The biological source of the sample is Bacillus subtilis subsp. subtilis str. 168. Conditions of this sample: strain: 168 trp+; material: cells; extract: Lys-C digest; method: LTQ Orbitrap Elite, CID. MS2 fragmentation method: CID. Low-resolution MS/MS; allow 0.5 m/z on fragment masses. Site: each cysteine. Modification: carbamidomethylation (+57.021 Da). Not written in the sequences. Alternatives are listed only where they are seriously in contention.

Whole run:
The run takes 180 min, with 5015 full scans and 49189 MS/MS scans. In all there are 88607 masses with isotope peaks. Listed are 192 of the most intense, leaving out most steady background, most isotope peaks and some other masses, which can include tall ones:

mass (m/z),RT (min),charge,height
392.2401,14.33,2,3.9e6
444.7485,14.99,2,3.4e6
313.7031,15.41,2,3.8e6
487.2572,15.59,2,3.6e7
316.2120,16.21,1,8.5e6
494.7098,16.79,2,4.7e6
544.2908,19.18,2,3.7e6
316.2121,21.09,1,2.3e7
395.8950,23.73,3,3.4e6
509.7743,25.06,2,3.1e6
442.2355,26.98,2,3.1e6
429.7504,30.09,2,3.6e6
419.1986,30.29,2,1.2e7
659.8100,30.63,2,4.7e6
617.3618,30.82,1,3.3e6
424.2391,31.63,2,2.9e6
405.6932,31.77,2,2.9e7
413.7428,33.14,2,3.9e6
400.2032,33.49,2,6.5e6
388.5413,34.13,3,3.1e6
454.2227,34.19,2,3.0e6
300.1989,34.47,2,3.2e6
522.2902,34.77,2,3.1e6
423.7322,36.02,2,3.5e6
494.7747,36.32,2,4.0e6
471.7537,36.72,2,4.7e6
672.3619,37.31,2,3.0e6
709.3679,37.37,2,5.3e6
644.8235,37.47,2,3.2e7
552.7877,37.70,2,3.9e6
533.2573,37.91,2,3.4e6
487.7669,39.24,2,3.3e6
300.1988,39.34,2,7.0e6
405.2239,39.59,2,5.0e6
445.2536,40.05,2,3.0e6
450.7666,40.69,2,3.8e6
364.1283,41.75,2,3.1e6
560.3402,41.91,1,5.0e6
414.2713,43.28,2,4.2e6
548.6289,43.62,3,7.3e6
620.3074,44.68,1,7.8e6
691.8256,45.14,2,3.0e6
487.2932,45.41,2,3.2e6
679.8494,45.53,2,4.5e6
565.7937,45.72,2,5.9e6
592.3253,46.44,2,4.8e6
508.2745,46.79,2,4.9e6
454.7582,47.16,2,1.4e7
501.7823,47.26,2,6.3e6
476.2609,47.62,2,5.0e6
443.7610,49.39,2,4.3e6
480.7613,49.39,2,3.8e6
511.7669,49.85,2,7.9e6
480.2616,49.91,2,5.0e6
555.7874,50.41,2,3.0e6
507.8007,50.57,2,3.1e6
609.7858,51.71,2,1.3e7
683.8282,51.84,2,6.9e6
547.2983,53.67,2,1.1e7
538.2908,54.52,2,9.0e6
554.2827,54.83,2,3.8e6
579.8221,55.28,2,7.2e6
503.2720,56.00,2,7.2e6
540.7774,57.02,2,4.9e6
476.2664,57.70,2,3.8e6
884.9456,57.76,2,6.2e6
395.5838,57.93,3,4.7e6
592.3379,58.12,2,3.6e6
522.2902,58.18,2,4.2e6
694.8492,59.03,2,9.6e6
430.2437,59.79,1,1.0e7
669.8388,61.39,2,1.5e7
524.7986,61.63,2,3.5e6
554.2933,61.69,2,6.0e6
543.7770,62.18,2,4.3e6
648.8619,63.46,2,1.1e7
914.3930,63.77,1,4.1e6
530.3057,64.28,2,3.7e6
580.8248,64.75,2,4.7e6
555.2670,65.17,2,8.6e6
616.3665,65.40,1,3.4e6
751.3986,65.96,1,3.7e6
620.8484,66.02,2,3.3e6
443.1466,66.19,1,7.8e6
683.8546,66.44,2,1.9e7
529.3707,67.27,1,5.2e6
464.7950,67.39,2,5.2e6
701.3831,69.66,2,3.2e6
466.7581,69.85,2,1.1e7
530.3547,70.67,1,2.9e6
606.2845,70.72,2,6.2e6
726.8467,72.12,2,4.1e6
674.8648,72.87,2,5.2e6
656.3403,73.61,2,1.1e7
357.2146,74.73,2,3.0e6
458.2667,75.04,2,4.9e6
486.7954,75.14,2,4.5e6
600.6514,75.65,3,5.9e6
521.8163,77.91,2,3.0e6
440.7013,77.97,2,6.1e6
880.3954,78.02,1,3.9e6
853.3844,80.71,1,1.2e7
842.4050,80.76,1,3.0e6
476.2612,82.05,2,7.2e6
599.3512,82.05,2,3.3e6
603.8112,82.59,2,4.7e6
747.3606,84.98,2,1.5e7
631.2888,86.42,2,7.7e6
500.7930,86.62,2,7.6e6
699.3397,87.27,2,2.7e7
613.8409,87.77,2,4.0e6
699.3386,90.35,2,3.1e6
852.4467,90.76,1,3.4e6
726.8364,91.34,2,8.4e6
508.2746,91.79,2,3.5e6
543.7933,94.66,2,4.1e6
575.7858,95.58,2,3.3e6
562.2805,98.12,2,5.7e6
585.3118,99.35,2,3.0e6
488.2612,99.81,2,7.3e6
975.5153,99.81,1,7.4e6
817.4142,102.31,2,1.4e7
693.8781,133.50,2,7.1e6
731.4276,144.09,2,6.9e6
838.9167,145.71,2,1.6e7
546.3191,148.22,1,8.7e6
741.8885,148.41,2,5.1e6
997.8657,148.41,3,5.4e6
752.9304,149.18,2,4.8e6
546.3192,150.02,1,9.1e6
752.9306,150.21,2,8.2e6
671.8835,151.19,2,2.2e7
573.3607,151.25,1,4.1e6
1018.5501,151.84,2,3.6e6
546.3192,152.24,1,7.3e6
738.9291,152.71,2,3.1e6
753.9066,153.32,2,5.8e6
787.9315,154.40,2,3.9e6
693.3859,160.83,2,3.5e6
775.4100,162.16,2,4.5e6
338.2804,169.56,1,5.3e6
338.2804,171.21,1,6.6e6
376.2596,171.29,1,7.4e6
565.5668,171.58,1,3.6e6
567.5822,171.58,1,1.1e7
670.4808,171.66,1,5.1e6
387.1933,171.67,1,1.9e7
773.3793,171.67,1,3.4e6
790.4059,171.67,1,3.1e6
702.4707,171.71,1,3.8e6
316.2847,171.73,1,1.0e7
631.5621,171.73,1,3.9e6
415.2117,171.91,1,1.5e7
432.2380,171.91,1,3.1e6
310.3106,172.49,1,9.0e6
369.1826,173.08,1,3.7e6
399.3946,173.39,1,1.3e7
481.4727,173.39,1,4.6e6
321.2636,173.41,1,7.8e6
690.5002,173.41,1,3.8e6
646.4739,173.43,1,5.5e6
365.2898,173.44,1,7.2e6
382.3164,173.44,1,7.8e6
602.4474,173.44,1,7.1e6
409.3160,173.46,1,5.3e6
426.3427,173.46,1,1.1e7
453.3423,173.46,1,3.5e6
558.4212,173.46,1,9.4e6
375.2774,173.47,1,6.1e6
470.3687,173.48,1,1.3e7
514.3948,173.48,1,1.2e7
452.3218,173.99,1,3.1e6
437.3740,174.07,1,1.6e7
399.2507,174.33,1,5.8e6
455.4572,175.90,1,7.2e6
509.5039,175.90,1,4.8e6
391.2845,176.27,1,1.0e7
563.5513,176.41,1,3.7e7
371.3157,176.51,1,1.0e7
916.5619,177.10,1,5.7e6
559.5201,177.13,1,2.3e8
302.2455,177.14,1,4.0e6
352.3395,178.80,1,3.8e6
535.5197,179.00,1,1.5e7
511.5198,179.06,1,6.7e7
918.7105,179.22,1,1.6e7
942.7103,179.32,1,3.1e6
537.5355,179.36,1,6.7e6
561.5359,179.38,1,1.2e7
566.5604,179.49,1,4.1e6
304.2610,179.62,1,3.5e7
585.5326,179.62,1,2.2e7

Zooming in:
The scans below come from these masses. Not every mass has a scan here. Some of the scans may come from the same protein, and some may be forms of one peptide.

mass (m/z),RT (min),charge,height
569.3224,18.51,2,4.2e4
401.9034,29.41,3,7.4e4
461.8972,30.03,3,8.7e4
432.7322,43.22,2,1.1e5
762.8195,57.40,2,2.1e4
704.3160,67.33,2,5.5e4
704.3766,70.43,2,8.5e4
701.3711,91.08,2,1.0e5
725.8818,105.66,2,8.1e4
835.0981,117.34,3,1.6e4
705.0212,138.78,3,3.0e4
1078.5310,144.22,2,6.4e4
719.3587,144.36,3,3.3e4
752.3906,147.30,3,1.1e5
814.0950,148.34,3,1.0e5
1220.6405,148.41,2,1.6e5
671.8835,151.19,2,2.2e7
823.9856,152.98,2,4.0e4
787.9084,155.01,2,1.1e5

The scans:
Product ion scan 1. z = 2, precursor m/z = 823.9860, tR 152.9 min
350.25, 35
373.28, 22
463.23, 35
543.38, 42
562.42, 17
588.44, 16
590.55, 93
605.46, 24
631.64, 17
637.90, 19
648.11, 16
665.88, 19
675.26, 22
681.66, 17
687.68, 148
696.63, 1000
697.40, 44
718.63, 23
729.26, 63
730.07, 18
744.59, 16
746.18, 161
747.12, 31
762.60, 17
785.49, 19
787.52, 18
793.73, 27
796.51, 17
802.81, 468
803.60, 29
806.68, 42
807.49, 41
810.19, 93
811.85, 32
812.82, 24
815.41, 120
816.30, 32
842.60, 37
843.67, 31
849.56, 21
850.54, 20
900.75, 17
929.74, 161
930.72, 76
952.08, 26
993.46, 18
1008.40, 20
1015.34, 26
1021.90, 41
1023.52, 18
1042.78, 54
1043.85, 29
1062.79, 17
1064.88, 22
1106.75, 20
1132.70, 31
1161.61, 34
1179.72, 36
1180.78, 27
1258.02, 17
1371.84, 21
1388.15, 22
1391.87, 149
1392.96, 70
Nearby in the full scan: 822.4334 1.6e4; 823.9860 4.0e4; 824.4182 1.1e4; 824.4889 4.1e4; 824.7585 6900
Peak labels: y3+ +LLK at 373.28; y5+ +GL at 543.38; y7+ +LW at 842.60; y8+ +S at 929.74; y9+ +I at 1042.78; y10+ +H at 1179.72; y10++ at 590.55; y12+ +PD at 1391.87; y12++ at 696.63; y13++ +V at 746.18; b5+ at 605.46; b10+ at 1161.61; y12-H2O++ at 687.68; y8+ iso1 at 930.72; y9+ iso1 at 1043.85; y10+ iso1 at 1180.78; y12+ iso1 at 1392.96
Ranking: {"(+43.01)-LVPDHISLWGLLLK": 0.85}
Source protein: Probable tartrate dehydrogenase/decarboxylase (ycsA, P42958)

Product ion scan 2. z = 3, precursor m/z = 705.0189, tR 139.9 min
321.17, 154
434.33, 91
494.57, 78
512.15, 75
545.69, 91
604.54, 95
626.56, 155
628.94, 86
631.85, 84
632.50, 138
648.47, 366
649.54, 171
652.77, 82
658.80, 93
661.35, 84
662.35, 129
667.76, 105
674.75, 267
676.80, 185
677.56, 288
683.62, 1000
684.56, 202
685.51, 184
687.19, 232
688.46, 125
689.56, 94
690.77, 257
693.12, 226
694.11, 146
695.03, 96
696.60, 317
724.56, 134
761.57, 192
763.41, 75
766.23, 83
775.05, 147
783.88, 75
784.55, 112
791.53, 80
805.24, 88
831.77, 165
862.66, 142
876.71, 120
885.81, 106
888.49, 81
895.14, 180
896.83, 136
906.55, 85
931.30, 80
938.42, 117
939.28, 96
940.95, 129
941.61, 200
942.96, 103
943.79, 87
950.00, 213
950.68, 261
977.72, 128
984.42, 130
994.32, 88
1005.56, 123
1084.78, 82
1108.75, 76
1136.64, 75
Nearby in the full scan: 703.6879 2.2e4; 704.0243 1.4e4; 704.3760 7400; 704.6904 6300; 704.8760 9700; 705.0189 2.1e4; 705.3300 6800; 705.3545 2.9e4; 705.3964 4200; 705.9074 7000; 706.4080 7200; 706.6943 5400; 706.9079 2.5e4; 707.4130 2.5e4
Peak labels: y3+ +SSK at 321.17; y4+ +L at 434.33; y6+ +TL at 648.47; y7+ +L at 761.57; y8+ +T at 862.66; y9+ +D at 977.72; y10+ +M at 1108.75; y12++ +FE at 693.12; y15++ +DRN at 885.81; y16++ +E at 950.00; b8+ at 1005.56; b9+ +M at 1136.64; b10++ +D at 626.56; b11++ +T at 676.80; b13++ +LT at 783.88; b17++ at 984.42; b12-H2O++ at 724.56; y6+ iso1 at 649.54
Ranking: {"TLEDRNFEMDTLTLLSSK": 0.99}
Source protein: Aspartate-semialdehyde dehydrogenase (asd, Q04797)

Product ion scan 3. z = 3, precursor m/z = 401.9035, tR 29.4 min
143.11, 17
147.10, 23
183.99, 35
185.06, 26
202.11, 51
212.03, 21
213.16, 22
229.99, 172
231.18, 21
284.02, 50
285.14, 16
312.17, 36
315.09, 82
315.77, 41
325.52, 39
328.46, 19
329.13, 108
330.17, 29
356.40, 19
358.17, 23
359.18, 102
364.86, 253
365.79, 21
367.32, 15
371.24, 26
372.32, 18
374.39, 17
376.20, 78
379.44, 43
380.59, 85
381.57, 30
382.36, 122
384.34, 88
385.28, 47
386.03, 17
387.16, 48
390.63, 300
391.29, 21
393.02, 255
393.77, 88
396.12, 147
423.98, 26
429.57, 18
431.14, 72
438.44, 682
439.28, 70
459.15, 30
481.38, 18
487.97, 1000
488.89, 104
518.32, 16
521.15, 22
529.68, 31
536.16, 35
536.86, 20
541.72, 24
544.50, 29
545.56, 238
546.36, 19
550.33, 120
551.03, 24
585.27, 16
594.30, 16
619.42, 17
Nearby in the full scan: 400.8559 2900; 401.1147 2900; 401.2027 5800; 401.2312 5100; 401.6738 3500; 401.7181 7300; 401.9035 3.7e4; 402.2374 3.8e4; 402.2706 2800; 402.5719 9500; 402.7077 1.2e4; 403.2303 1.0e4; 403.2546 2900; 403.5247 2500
Peak labels: y1+ +K at 147.10; y5++ at 315.09; y6++ +V at 364.86; y7++ +F at 438.44; y8++ +V at 487.97; y9++ +D at 545.56; b2+ +ND at 229.99; b3+ +V at 329.13; b2-H2O+ at 212.03; a2+ at 202.11; precursor-H2O+++ at 396.12
Ranking: {"NDVFVGRIRK": 0.99}
Source protein: Aspartate-semialdehyde dehydrogenase (asd, Q04797)

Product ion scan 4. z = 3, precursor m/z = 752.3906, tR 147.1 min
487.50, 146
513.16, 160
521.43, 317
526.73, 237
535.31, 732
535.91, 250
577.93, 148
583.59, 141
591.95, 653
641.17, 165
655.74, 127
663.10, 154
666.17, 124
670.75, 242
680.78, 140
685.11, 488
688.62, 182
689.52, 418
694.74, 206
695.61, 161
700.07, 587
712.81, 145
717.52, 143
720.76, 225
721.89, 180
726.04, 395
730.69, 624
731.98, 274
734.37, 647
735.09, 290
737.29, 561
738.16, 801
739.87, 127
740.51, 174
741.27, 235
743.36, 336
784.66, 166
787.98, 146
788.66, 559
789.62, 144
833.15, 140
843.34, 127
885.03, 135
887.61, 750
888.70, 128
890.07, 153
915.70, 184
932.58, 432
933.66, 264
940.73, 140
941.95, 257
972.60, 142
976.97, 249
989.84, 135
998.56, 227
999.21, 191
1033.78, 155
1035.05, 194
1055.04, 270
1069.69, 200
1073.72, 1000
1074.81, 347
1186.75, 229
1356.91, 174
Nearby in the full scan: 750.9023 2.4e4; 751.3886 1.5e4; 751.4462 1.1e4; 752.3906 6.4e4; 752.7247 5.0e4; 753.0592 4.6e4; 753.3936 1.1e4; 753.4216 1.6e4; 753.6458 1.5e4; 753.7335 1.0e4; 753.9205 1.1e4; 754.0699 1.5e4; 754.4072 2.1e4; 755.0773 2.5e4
Peak labels: y4+ at 487.50; y6+ +SD at 689.52; y7+ +V at 788.66; y8+ +V at 887.61; y9+ +W at 1073.72; y10+ +L at 1186.75; y18+++ at 700.07; b8+ at 932.58; b9+ +H at 1069.69; b9++ at 535.31; b10++ +L at 591.95; b11++ +W at 685.11; b12++ +V at 734.37; b15++ +VSD at 885.03; b17++ +NL at 998.56; y7+ iso1 at 789.62; y8+ iso1 at 888.70; b8+ iso1 at 933.66; y9+ iso1 at 1074.81
Ranking: {"(+43.01)-DLDRANGFHLWVVSDNLLK": 0.60}
Source protein: Aspartate-semialdehyde dehydrogenase (asd, Q04797), if the peptide is right

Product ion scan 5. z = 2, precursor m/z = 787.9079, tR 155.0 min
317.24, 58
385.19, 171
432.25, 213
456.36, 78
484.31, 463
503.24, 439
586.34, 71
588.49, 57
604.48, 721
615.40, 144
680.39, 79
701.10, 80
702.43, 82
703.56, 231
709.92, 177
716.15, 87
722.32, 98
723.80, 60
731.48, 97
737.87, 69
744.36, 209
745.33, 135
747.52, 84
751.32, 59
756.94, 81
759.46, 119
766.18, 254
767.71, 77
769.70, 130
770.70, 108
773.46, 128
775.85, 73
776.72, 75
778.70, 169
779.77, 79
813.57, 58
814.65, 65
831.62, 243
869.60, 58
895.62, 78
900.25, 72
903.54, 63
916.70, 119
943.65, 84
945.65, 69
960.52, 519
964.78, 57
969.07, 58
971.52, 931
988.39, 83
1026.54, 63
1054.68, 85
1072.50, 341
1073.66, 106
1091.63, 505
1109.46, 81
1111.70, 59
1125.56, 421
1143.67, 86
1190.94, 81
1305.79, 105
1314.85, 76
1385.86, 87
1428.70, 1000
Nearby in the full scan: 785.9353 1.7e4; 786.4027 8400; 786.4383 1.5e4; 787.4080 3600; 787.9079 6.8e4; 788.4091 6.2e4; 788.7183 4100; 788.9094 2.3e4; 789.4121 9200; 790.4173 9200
Peak labels: y3+ +GIK at 317.24; y4+ +D at 432.25; y5+ +A at 503.24; y6+ +T at 604.48; y7+ +V at 703.56; y8+ +Q at 831.62; y9+ +E at 960.52; y10+ +M at 1091.63; y12+ +DV at 1305.79; y13++ +L at 709.92; b3+ +(+43.01)-ILD at 385.19; b4+ +V at 484.31; b5+ +M at 615.40; b6+ +E at 744.36; b8+ +QV at 971.52; b9+ +T at 1072.50; b10+ +A at 1143.67; b13+ +DGI at 1428.70; y6-H2O+ at 586.34; y8-H2O+ at 813.57; b9-H2O+ at 1054.68; b10-H2O+ at 1125.56; a4+ at 456.36; y9-NH3+ or a8+ at 943.65; precursor-H2O++ at 778.70; b9+ iso1 at 1073.66
Ranking: {"(+43.01)-ILDVMEQVTADGIK": 0.90}
Source protein: Probable tartrate dehydrogenase/decarboxylase (ycsA, P42958)

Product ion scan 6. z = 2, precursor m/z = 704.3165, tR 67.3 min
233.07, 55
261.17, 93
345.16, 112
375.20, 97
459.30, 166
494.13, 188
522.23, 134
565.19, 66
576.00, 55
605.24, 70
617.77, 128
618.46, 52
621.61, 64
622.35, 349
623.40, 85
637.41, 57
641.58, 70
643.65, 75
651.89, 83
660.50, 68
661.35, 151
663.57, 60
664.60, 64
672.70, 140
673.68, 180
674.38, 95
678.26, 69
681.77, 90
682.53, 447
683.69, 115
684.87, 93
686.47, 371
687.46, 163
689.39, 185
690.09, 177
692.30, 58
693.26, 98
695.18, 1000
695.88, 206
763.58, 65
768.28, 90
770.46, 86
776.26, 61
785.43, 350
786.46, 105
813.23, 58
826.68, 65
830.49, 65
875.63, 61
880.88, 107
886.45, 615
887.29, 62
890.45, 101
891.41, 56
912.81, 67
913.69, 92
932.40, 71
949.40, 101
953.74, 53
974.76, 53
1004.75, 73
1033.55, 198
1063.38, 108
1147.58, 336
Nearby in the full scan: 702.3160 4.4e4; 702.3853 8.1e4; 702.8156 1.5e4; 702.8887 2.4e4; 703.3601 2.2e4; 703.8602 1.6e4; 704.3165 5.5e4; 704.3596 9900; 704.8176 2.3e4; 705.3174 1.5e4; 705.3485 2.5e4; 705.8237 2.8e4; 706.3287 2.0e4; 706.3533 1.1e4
Peak labels: y3+ +PTK at 345.16; y4+ +N at 459.30; y5+ +Y at 622.35; y6+ +Y at 785.43; y7+ +T at 886.45; y8+ +F at 1033.55; y9+ +N at 1147.58; b2+ +ME at 261.17; b3+ +N at 375.20; b4+ +F at 522.23; b7+ +TYY at 949.40; b8+ +N at 1063.38; b6-H2O+ at 768.28; b7-NH3+ at 932.40; a2+ at 233.07; precursor-H2O++ at 695.18; y5+ iso1 at 623.40; y6+ iso1 at 786.46; y7+ iso1 at 887.29
Ranking: {"MENFTYYNPTK": 0.99}
Source protein: Probable NADH-dependent butanol dehydrogenase 2 (yugK, O05240)

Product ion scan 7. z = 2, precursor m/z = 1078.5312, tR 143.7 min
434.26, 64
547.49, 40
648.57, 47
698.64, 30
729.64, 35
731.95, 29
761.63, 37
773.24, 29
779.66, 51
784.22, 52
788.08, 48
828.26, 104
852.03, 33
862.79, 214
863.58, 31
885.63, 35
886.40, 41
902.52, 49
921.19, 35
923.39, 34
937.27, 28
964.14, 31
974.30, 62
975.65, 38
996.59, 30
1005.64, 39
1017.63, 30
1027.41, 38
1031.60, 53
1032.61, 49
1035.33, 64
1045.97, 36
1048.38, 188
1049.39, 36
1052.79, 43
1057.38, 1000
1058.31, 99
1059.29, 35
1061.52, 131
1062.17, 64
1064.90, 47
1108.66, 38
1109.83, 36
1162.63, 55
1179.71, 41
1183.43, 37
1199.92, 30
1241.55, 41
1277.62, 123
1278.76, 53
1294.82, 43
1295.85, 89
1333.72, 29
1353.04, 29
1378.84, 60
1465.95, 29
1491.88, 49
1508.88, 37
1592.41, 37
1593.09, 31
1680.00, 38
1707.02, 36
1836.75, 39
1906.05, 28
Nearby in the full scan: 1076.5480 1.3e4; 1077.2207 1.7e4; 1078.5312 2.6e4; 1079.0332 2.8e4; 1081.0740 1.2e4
Against scan 2, the neutral mass is about 43.01 Da heavier. The peaks in common include scan 2's y4+, y6+, y7+, y8+, y10+ and y15++. Moved by the same mass: scan 2's b8+ to 1048.38, b9+ to 1179.71.
Peak labels: y4+ at 434.26; y5+ +L at 547.49; y6+ +T at 648.57; y7+ +L at 761.63; y8+ +T at 862.79; y10+ +MD at 1108.66; y14++ at 828.26; y15++ +D at 885.63; b8+ at 1048.38; b9+ +M at 1179.71; b12+ +DTL at 1508.88; b7-NH3+ at 902.52; b8-NH3+ at 1031.60; b9-NH3+ at 1162.63; b10-NH3+ at 1277.62; b16-NH3+ at 1906.05; b8+ iso1 at 1049.39; b10-NH3+ iso1 at 1278.76
Ranking: {"(+43.01)-TLEDRNFEMDTLTLLSSK": 0.85}
Source protein: Aspartate-semialdehyde dehydrogenase (asd, Q04797)

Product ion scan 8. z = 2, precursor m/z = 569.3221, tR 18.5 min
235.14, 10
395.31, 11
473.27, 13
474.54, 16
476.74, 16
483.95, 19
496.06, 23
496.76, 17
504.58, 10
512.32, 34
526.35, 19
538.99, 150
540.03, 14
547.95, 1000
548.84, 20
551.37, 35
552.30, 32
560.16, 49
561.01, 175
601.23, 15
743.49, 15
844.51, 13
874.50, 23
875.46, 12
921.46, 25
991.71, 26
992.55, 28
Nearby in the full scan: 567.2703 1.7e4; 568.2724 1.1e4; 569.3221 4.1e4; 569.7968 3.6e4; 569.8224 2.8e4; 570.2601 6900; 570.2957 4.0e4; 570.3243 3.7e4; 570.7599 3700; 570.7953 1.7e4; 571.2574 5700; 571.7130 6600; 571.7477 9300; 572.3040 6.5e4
Peak labels: y3+ +TFK at 395.31; b5+ at 473.27; b7+ +K(+43.01)V at 743.49; b8+ +T at 844.51; b9+ +F at 991.71
Ranking: {"RSAGTK(+43.01)VTFK": 0.30, "(+43.01)-RSAGTKVTFK": 0.05}
Source protein: Aspartate-semialdehyde dehydrogenase (asd, Q04797), if the peptide is right

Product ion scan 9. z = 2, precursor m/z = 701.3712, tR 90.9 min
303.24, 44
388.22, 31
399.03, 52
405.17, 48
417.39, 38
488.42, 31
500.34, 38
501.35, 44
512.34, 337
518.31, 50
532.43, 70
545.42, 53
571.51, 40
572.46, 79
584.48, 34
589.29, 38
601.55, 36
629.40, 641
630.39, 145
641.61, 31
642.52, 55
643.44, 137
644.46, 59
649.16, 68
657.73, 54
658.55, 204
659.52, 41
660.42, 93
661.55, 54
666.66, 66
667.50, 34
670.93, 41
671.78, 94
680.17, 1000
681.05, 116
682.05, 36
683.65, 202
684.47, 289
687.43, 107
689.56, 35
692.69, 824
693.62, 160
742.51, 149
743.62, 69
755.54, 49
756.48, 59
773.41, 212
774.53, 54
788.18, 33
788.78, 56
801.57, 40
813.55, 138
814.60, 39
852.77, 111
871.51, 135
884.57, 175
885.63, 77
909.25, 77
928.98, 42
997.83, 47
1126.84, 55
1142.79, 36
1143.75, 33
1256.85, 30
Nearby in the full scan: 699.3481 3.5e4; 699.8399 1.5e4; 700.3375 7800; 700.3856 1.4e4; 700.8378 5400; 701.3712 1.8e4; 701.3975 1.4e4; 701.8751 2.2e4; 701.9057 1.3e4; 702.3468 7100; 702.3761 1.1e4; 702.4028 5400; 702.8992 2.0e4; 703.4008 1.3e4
Peak labels: y3+ +VGK at 303.24; y6+ +GDG at 532.43; y7+ +P at 629.40; y8+ +I at 742.51; y9+ +A at 813.55; y10+ +A at 884.57; b3+ +QFE at 405.17; b4+ +I at 518.31; b5+ +A at 589.29; b6+ +A at 660.42; b7+ +I at 773.41; b3-NH3+ at 388.22; b4-H2O+ at 500.34; b4-NH3+ at 501.35; b5-H2O+ at 571.51; b5-NH3+ at 572.46; b6-H2O+ at 642.52; b6-NH3+ at 643.44; b7-H2O+ at 755.54; b7-NH3+ at 756.48; precursor-H2O++ at 692.69; y7+ iso1 at 630.39; b6-NH3+ iso1 at 644.46; y8+ iso1 at 743.62; b7+ iso1 at 774.53; y9+ iso1 at 814.60; y10+ iso1 at 885.63
Ranking: {"QFEIAAIPGDGVGK": 0.99}
Source protein: Probable tartrate dehydrogenase/decarboxylase (ycsA, P42958)

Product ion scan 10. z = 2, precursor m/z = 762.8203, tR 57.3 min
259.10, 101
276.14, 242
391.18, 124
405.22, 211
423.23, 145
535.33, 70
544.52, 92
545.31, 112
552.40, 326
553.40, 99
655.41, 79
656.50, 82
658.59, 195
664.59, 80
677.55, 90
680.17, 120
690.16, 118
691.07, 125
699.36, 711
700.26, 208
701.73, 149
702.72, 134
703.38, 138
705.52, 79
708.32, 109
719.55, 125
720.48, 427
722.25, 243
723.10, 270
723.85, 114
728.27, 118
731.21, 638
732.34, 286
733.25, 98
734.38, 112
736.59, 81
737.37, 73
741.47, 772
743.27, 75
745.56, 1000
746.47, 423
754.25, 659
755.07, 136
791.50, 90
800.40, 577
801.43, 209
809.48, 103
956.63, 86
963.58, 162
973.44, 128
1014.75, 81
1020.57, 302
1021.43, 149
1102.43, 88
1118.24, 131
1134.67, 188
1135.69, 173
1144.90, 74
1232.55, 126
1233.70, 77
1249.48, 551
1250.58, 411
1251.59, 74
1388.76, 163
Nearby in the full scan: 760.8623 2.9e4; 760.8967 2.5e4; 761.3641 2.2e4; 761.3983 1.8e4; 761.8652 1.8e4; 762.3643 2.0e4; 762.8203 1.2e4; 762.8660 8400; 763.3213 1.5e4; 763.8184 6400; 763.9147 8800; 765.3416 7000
Peak labels: y3+ +EM(+15.99)K at 423.23; y4+ +E at 552.40; y5+ +F at 699.36; y6+ +T at 800.40; y7+ +Y at 963.58; y8+ +G at 1020.57; y9+ +N at 1134.67; y10+ +D at 1249.48; b2+ +FQ at 276.14; b3+ +D at 391.18; b8+ at 973.44; b9+ +E at 1102.43; y3-H2O+ at 405.22; y4-NH3+ at 535.33; y10-NH3+ at 1232.55; b2-NH3+ at 259.10; b5-NH3+ at 545.31; b6-NH3+ at 708.32; b7-NH3+ at 809.48; precursor-H2O++ at 754.25; y4+ iso1 at 553.40; y5+ iso1 at 700.26; y6+ iso1 at 801.43; y8+ iso1 at 1021.43; y10-NH3+ iso1 at 1233.70; y10+ iso1 at 1250.58
Ranking: {"FQDNGYTFEEM(+15.99)K": 0.99}
Source protein: Aspartate-semialdehyde dehydrogenase (asd, Q04797)

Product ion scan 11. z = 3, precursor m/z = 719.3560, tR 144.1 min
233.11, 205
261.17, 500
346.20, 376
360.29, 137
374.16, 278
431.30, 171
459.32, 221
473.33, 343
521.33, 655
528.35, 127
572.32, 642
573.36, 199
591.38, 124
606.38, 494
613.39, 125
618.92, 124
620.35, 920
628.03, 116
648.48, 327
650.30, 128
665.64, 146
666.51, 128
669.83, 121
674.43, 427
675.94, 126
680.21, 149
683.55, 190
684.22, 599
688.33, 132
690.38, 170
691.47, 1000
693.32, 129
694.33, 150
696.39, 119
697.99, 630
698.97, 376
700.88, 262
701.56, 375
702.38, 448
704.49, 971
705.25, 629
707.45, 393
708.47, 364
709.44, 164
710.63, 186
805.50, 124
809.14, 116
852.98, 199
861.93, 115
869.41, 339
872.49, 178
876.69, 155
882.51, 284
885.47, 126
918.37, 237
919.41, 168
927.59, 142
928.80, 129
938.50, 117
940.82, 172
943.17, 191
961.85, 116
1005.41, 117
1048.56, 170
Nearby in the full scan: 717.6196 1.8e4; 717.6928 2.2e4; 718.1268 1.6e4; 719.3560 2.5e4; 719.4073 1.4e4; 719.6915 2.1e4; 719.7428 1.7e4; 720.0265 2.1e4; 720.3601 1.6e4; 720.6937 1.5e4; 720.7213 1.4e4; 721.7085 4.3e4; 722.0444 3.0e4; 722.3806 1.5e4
The same neutral mass as scan 7, in a different charge state and at about the same time. Recurring here: scan 7's b8+, y6+ and y15++.
Peak labels: y6+ at 648.48; y12++ at 693.32; y15++ +DRN at 885.47; b8+ at 1048.56; b13++ at 805.50; b14++ +L at 861.93; b15++ +L at 918.37; b16++ +S at 961.85; b17++ +S at 1005.41; b14-H2O++ at 852.98
Ranking: {"(+43.01)-TLEDRNFEMDTLTLLSSK": 0.85}
Source protein: Aspartate-semialdehyde dehydrogenase (asd, Q04797)

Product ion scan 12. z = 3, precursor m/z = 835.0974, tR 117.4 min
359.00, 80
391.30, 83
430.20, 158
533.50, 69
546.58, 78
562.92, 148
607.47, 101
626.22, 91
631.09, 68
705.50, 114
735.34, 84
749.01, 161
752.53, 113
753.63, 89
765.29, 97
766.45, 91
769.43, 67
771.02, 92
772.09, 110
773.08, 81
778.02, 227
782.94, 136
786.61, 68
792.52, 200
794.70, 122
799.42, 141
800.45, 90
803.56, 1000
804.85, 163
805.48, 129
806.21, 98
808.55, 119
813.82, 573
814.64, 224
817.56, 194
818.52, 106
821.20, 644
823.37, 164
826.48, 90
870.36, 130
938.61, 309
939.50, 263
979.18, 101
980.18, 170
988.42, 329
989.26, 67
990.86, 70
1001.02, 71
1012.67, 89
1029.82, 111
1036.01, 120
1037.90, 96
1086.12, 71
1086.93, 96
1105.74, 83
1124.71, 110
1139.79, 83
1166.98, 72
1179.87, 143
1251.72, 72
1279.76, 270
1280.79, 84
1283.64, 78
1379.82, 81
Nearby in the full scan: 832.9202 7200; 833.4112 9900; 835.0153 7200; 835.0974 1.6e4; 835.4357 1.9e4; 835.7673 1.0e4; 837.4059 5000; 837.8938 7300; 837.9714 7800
Peak labels: y10+ at 1124.71; y10++ at 562.92; y13++ +GVE at 705.50; y14++ +S at 749.01; y15++ +L at 805.48; y16++ +E at 870.36; y17++ +H at 938.61; y18++ +V at 988.42; y19++ +V at 1037.90; y22+++ +EGA at 778.02; b3+ +(+43.01)-EEG at 359.00; b4+ +A at 430.20; b7+ +VVH at 765.29; b13+ at 1379.82; y7-NH3+ at 799.42; b21-H2O++ at 1105.74; y17+++ or b12++ at 626.22; b18++ or y18-H2O++ at 979.18; y7-NH3+ iso1 at 800.45
Ranking: {"(+43.01)-EEGAVVHELSGVEPNPRLATVEK": 0.85}
Source protein: Probable NADH-dependent butanol dehydrogenase 2 (yugK, O05240)

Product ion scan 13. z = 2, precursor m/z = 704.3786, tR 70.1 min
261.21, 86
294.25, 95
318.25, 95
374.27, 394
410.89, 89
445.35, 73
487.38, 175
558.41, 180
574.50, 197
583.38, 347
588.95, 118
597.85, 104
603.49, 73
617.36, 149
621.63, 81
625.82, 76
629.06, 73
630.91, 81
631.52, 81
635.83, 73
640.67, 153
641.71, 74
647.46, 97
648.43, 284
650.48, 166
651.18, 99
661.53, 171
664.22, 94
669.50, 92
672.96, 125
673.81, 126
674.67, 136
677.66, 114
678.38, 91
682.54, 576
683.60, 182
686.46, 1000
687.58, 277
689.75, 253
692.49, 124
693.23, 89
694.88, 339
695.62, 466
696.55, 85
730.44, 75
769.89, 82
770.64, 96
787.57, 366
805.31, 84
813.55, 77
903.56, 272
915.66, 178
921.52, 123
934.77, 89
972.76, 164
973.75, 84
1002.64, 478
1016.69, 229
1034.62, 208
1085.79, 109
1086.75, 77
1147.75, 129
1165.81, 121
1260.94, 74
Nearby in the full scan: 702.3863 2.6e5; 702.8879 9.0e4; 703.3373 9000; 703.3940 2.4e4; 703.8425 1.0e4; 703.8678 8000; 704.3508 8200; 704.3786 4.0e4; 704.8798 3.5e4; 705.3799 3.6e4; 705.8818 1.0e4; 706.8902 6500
Peak labels: y2+ +NK at 261.21; y3+ +L at 374.27; y4+ +I at 487.38; y5+ +A at 558.41; y6+ +Q at 686.46; y7+ +T at 787.57; y8+ +Q at 915.66; y9+ +S at 1002.64; y10+ +Y at 1165.81; y10++ at 583.38; b8+ at 921.52; b9+ +I at 1034.62; b10+ +L at 1147.75; y6-NH3+ at 669.50; y11-H2O+ at 1260.94; b5-H2O+ at 603.49; b8-H2O+ at 903.56; precursor-H2O++ at 695.62; y6+ iso1 at 687.58
Ranking: {"ELYSQTQAILNK": 0.99}
Source protein: Aspartate-semialdehyde dehydrogenase (asd, Q04797)

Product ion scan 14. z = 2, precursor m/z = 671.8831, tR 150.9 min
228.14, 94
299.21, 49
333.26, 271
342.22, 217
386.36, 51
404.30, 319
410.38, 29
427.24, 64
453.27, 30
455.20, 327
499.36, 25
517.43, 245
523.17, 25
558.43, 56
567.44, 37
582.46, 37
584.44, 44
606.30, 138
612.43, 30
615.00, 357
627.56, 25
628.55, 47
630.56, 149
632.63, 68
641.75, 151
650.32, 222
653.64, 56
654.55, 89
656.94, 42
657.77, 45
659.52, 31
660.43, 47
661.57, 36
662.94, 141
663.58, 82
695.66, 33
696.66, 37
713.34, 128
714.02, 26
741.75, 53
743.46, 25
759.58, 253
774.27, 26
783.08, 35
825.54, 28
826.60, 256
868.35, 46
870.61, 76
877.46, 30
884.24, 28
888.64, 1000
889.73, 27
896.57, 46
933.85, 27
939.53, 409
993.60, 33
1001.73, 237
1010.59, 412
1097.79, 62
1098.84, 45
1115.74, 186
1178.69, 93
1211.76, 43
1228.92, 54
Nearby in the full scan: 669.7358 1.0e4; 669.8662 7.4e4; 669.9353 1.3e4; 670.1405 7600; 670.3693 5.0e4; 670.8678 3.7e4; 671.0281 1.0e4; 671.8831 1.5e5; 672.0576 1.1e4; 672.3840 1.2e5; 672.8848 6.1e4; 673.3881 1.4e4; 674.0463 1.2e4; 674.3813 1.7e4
Peak labels: nothing assigned
Ranking: not identified

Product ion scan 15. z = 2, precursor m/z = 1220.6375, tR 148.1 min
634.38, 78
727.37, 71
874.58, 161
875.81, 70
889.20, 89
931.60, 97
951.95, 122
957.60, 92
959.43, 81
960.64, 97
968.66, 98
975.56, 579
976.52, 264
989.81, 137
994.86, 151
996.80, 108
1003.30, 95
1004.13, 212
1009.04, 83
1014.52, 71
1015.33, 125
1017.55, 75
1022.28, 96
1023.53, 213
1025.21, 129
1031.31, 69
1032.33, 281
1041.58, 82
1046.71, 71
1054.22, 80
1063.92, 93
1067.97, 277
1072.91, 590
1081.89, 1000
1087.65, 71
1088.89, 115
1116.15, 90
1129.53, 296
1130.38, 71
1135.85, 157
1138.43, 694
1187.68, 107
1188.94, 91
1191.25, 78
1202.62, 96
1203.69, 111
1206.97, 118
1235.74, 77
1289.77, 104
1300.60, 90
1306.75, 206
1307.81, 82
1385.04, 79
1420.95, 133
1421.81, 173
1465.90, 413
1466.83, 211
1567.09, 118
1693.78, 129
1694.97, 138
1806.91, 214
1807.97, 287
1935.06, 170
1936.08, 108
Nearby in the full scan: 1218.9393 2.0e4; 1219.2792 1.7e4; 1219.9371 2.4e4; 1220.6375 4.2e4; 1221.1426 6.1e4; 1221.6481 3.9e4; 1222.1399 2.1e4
Peak labels: y6+ at 634.38; y13+ at 1465.90; y14+ +T at 1567.09; y20++ at 1135.85; b7+ at 727.37; b8+ +F at 874.58; b9+ +T at 975.56; b11+ +PY at 1235.74; b12+ +A at 1306.75; b13+ +N at 1420.95; b15+ +CI at 1693.78; b16+ +L at 1806.91; b17+ +Q at 1935.06; b19++ +AG at 1032.33; b20++ +V at 1081.89; b21++ +L at 1138.43; b9-H2O+ at 957.60; b12-NH3+ at 1289.77; b10+ or b20-H2O++ at 1072.91; b9+ iso1 at 976.52; b12+ iso1 at 1307.81; y13+ iso1 at 1466.83; b15+ iso1 at 1694.97; b16+ iso1 at 1807.97; b17+ iso1 at 1936.08
Ranking: {"AVIRTGEFTPYANCILQAGVLF": 0.99}
Source protein: D-ribose pyranase (rbsD, P36946)

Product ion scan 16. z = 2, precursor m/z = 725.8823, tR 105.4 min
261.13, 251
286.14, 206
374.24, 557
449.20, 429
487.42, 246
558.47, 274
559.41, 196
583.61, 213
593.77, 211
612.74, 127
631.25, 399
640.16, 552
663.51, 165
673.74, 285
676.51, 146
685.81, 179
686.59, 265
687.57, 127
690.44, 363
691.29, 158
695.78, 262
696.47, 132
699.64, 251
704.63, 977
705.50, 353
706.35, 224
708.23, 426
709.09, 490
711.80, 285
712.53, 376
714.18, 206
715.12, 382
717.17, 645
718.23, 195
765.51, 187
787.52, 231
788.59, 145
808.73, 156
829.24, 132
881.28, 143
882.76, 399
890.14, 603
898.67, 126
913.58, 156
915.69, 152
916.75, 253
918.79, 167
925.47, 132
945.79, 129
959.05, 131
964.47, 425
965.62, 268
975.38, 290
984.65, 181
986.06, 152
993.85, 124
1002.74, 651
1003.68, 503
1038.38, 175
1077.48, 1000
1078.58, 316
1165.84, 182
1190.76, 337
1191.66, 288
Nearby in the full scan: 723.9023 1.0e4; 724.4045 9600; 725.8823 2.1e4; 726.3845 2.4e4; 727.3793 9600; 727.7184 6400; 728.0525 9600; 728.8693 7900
Compared with scan 13, the neutral mass is about 43.01 Da heavier. Recurring here: that scan's y4+, y5+, y6+, y7+, y8+, y9+, y10+ and y10++. Moved by the same mass: scan 13's b8+ to 964.47, b9+ to 1077.48, b10+ to 1190.76.
Peak labels: y2+ +NK at 261.13; y3+ +L at 374.24; y4+ +I at 487.42; y5+ +A at 558.47; y6+ +Q at 686.59; y7+ +T at 787.52; y8+ +Q at 915.69; y9+ +S at 1002.74; y10+ +Y at 1165.84; y10++ at 583.61; y11++ +L at 640.16; b2+ +(+43.01)-EL at 286.14; b3+ +Y at 449.20; b6+ +SQT at 765.51; b8+ +QA at 964.47; b9+ +I at 1077.48; b10+ +L at 1190.76; y9-H2O+ at 984.65; precursor-H2O++ at 717.17; y6+ iso1 at 687.57; y7+ iso1 at 788.59; b8+ iso1 at 965.62; y9+ iso1 at 1003.68; b9+ iso1 at 1078.58; b10+ iso1 at 1191.66
Ranking: {"(+43.01)-ELYSQTQAILNK": 0.85}
Source protein: Aspartate-semialdehyde dehydrogenase (asd, Q04797)

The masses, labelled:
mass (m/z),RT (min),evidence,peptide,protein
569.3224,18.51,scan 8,RSAGTK(+43.01)VTFK (only a guess),"asd, if the peptide is right"
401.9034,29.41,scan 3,NDVFVGRIRK,asd
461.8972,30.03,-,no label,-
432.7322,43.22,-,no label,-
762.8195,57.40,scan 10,FQDNGYTFEEM(+15.99)K,asd
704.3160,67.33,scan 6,MENFTYYNPTK,yugK
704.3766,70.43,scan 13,ELYSQTQAILNK,asd
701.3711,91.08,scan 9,QFEIAAIPGDGVGK,ycsA
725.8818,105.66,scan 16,(+43.01)-ELYSQTQAILNK,asd
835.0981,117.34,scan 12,(+43.01)-EEGAVVHELSGVEPNPRLATVEK,yugK
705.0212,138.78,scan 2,TLEDRNFEMDTLTLLSSK,asd
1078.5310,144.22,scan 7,(+43.01)-TLEDRNFEMDTLTLLSSK,asd
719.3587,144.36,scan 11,(+43.01)-TLEDRNFEMDTLTLLSSK,asd
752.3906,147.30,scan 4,(+43.01)-DLDRANGFHLWVVSDNLLK (uncertain),"asd, if the peptide is right"
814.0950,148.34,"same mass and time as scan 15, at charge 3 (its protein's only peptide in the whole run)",AVIRTGEFTPYANCILQAGVLF,rbsD (rests on one peptide)
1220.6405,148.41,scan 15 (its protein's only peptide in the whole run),AVIRTGEFTPYANCILQAGVLF,rbsD (rests on one peptide)
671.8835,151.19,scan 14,no label,-
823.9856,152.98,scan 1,(+43.01)-LVPDHISLWGLLLK,ycsA
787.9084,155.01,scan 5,(+43.01)-ILDVMEQVTADGIK,ycsA

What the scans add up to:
- Scans 1, 5 and 9: 3 peptides of Probable tartrate dehydrogenase/decarboxylase (ycsA, P42958). These scans cover residues 5-18, 83-96 and 317-330 of its 354 residues.
- Scans 2, 3, 7, 10, 11, 13 and 16: 4 peptides of Aspartate-semialdehyde dehydrogenase (asd, Q04797). These scans cover residues 23-40, 169-180, 210-221 and 299-308 of its 346 residues. Scans 4 and 8 may belong here too.
- Scans 6 and 12: 2 peptides of Probable NADH-dependent butanol dehydrogenase 2 (yugK, O05240). These scans cover residues 1-11 and 57-79 of its 390 residues.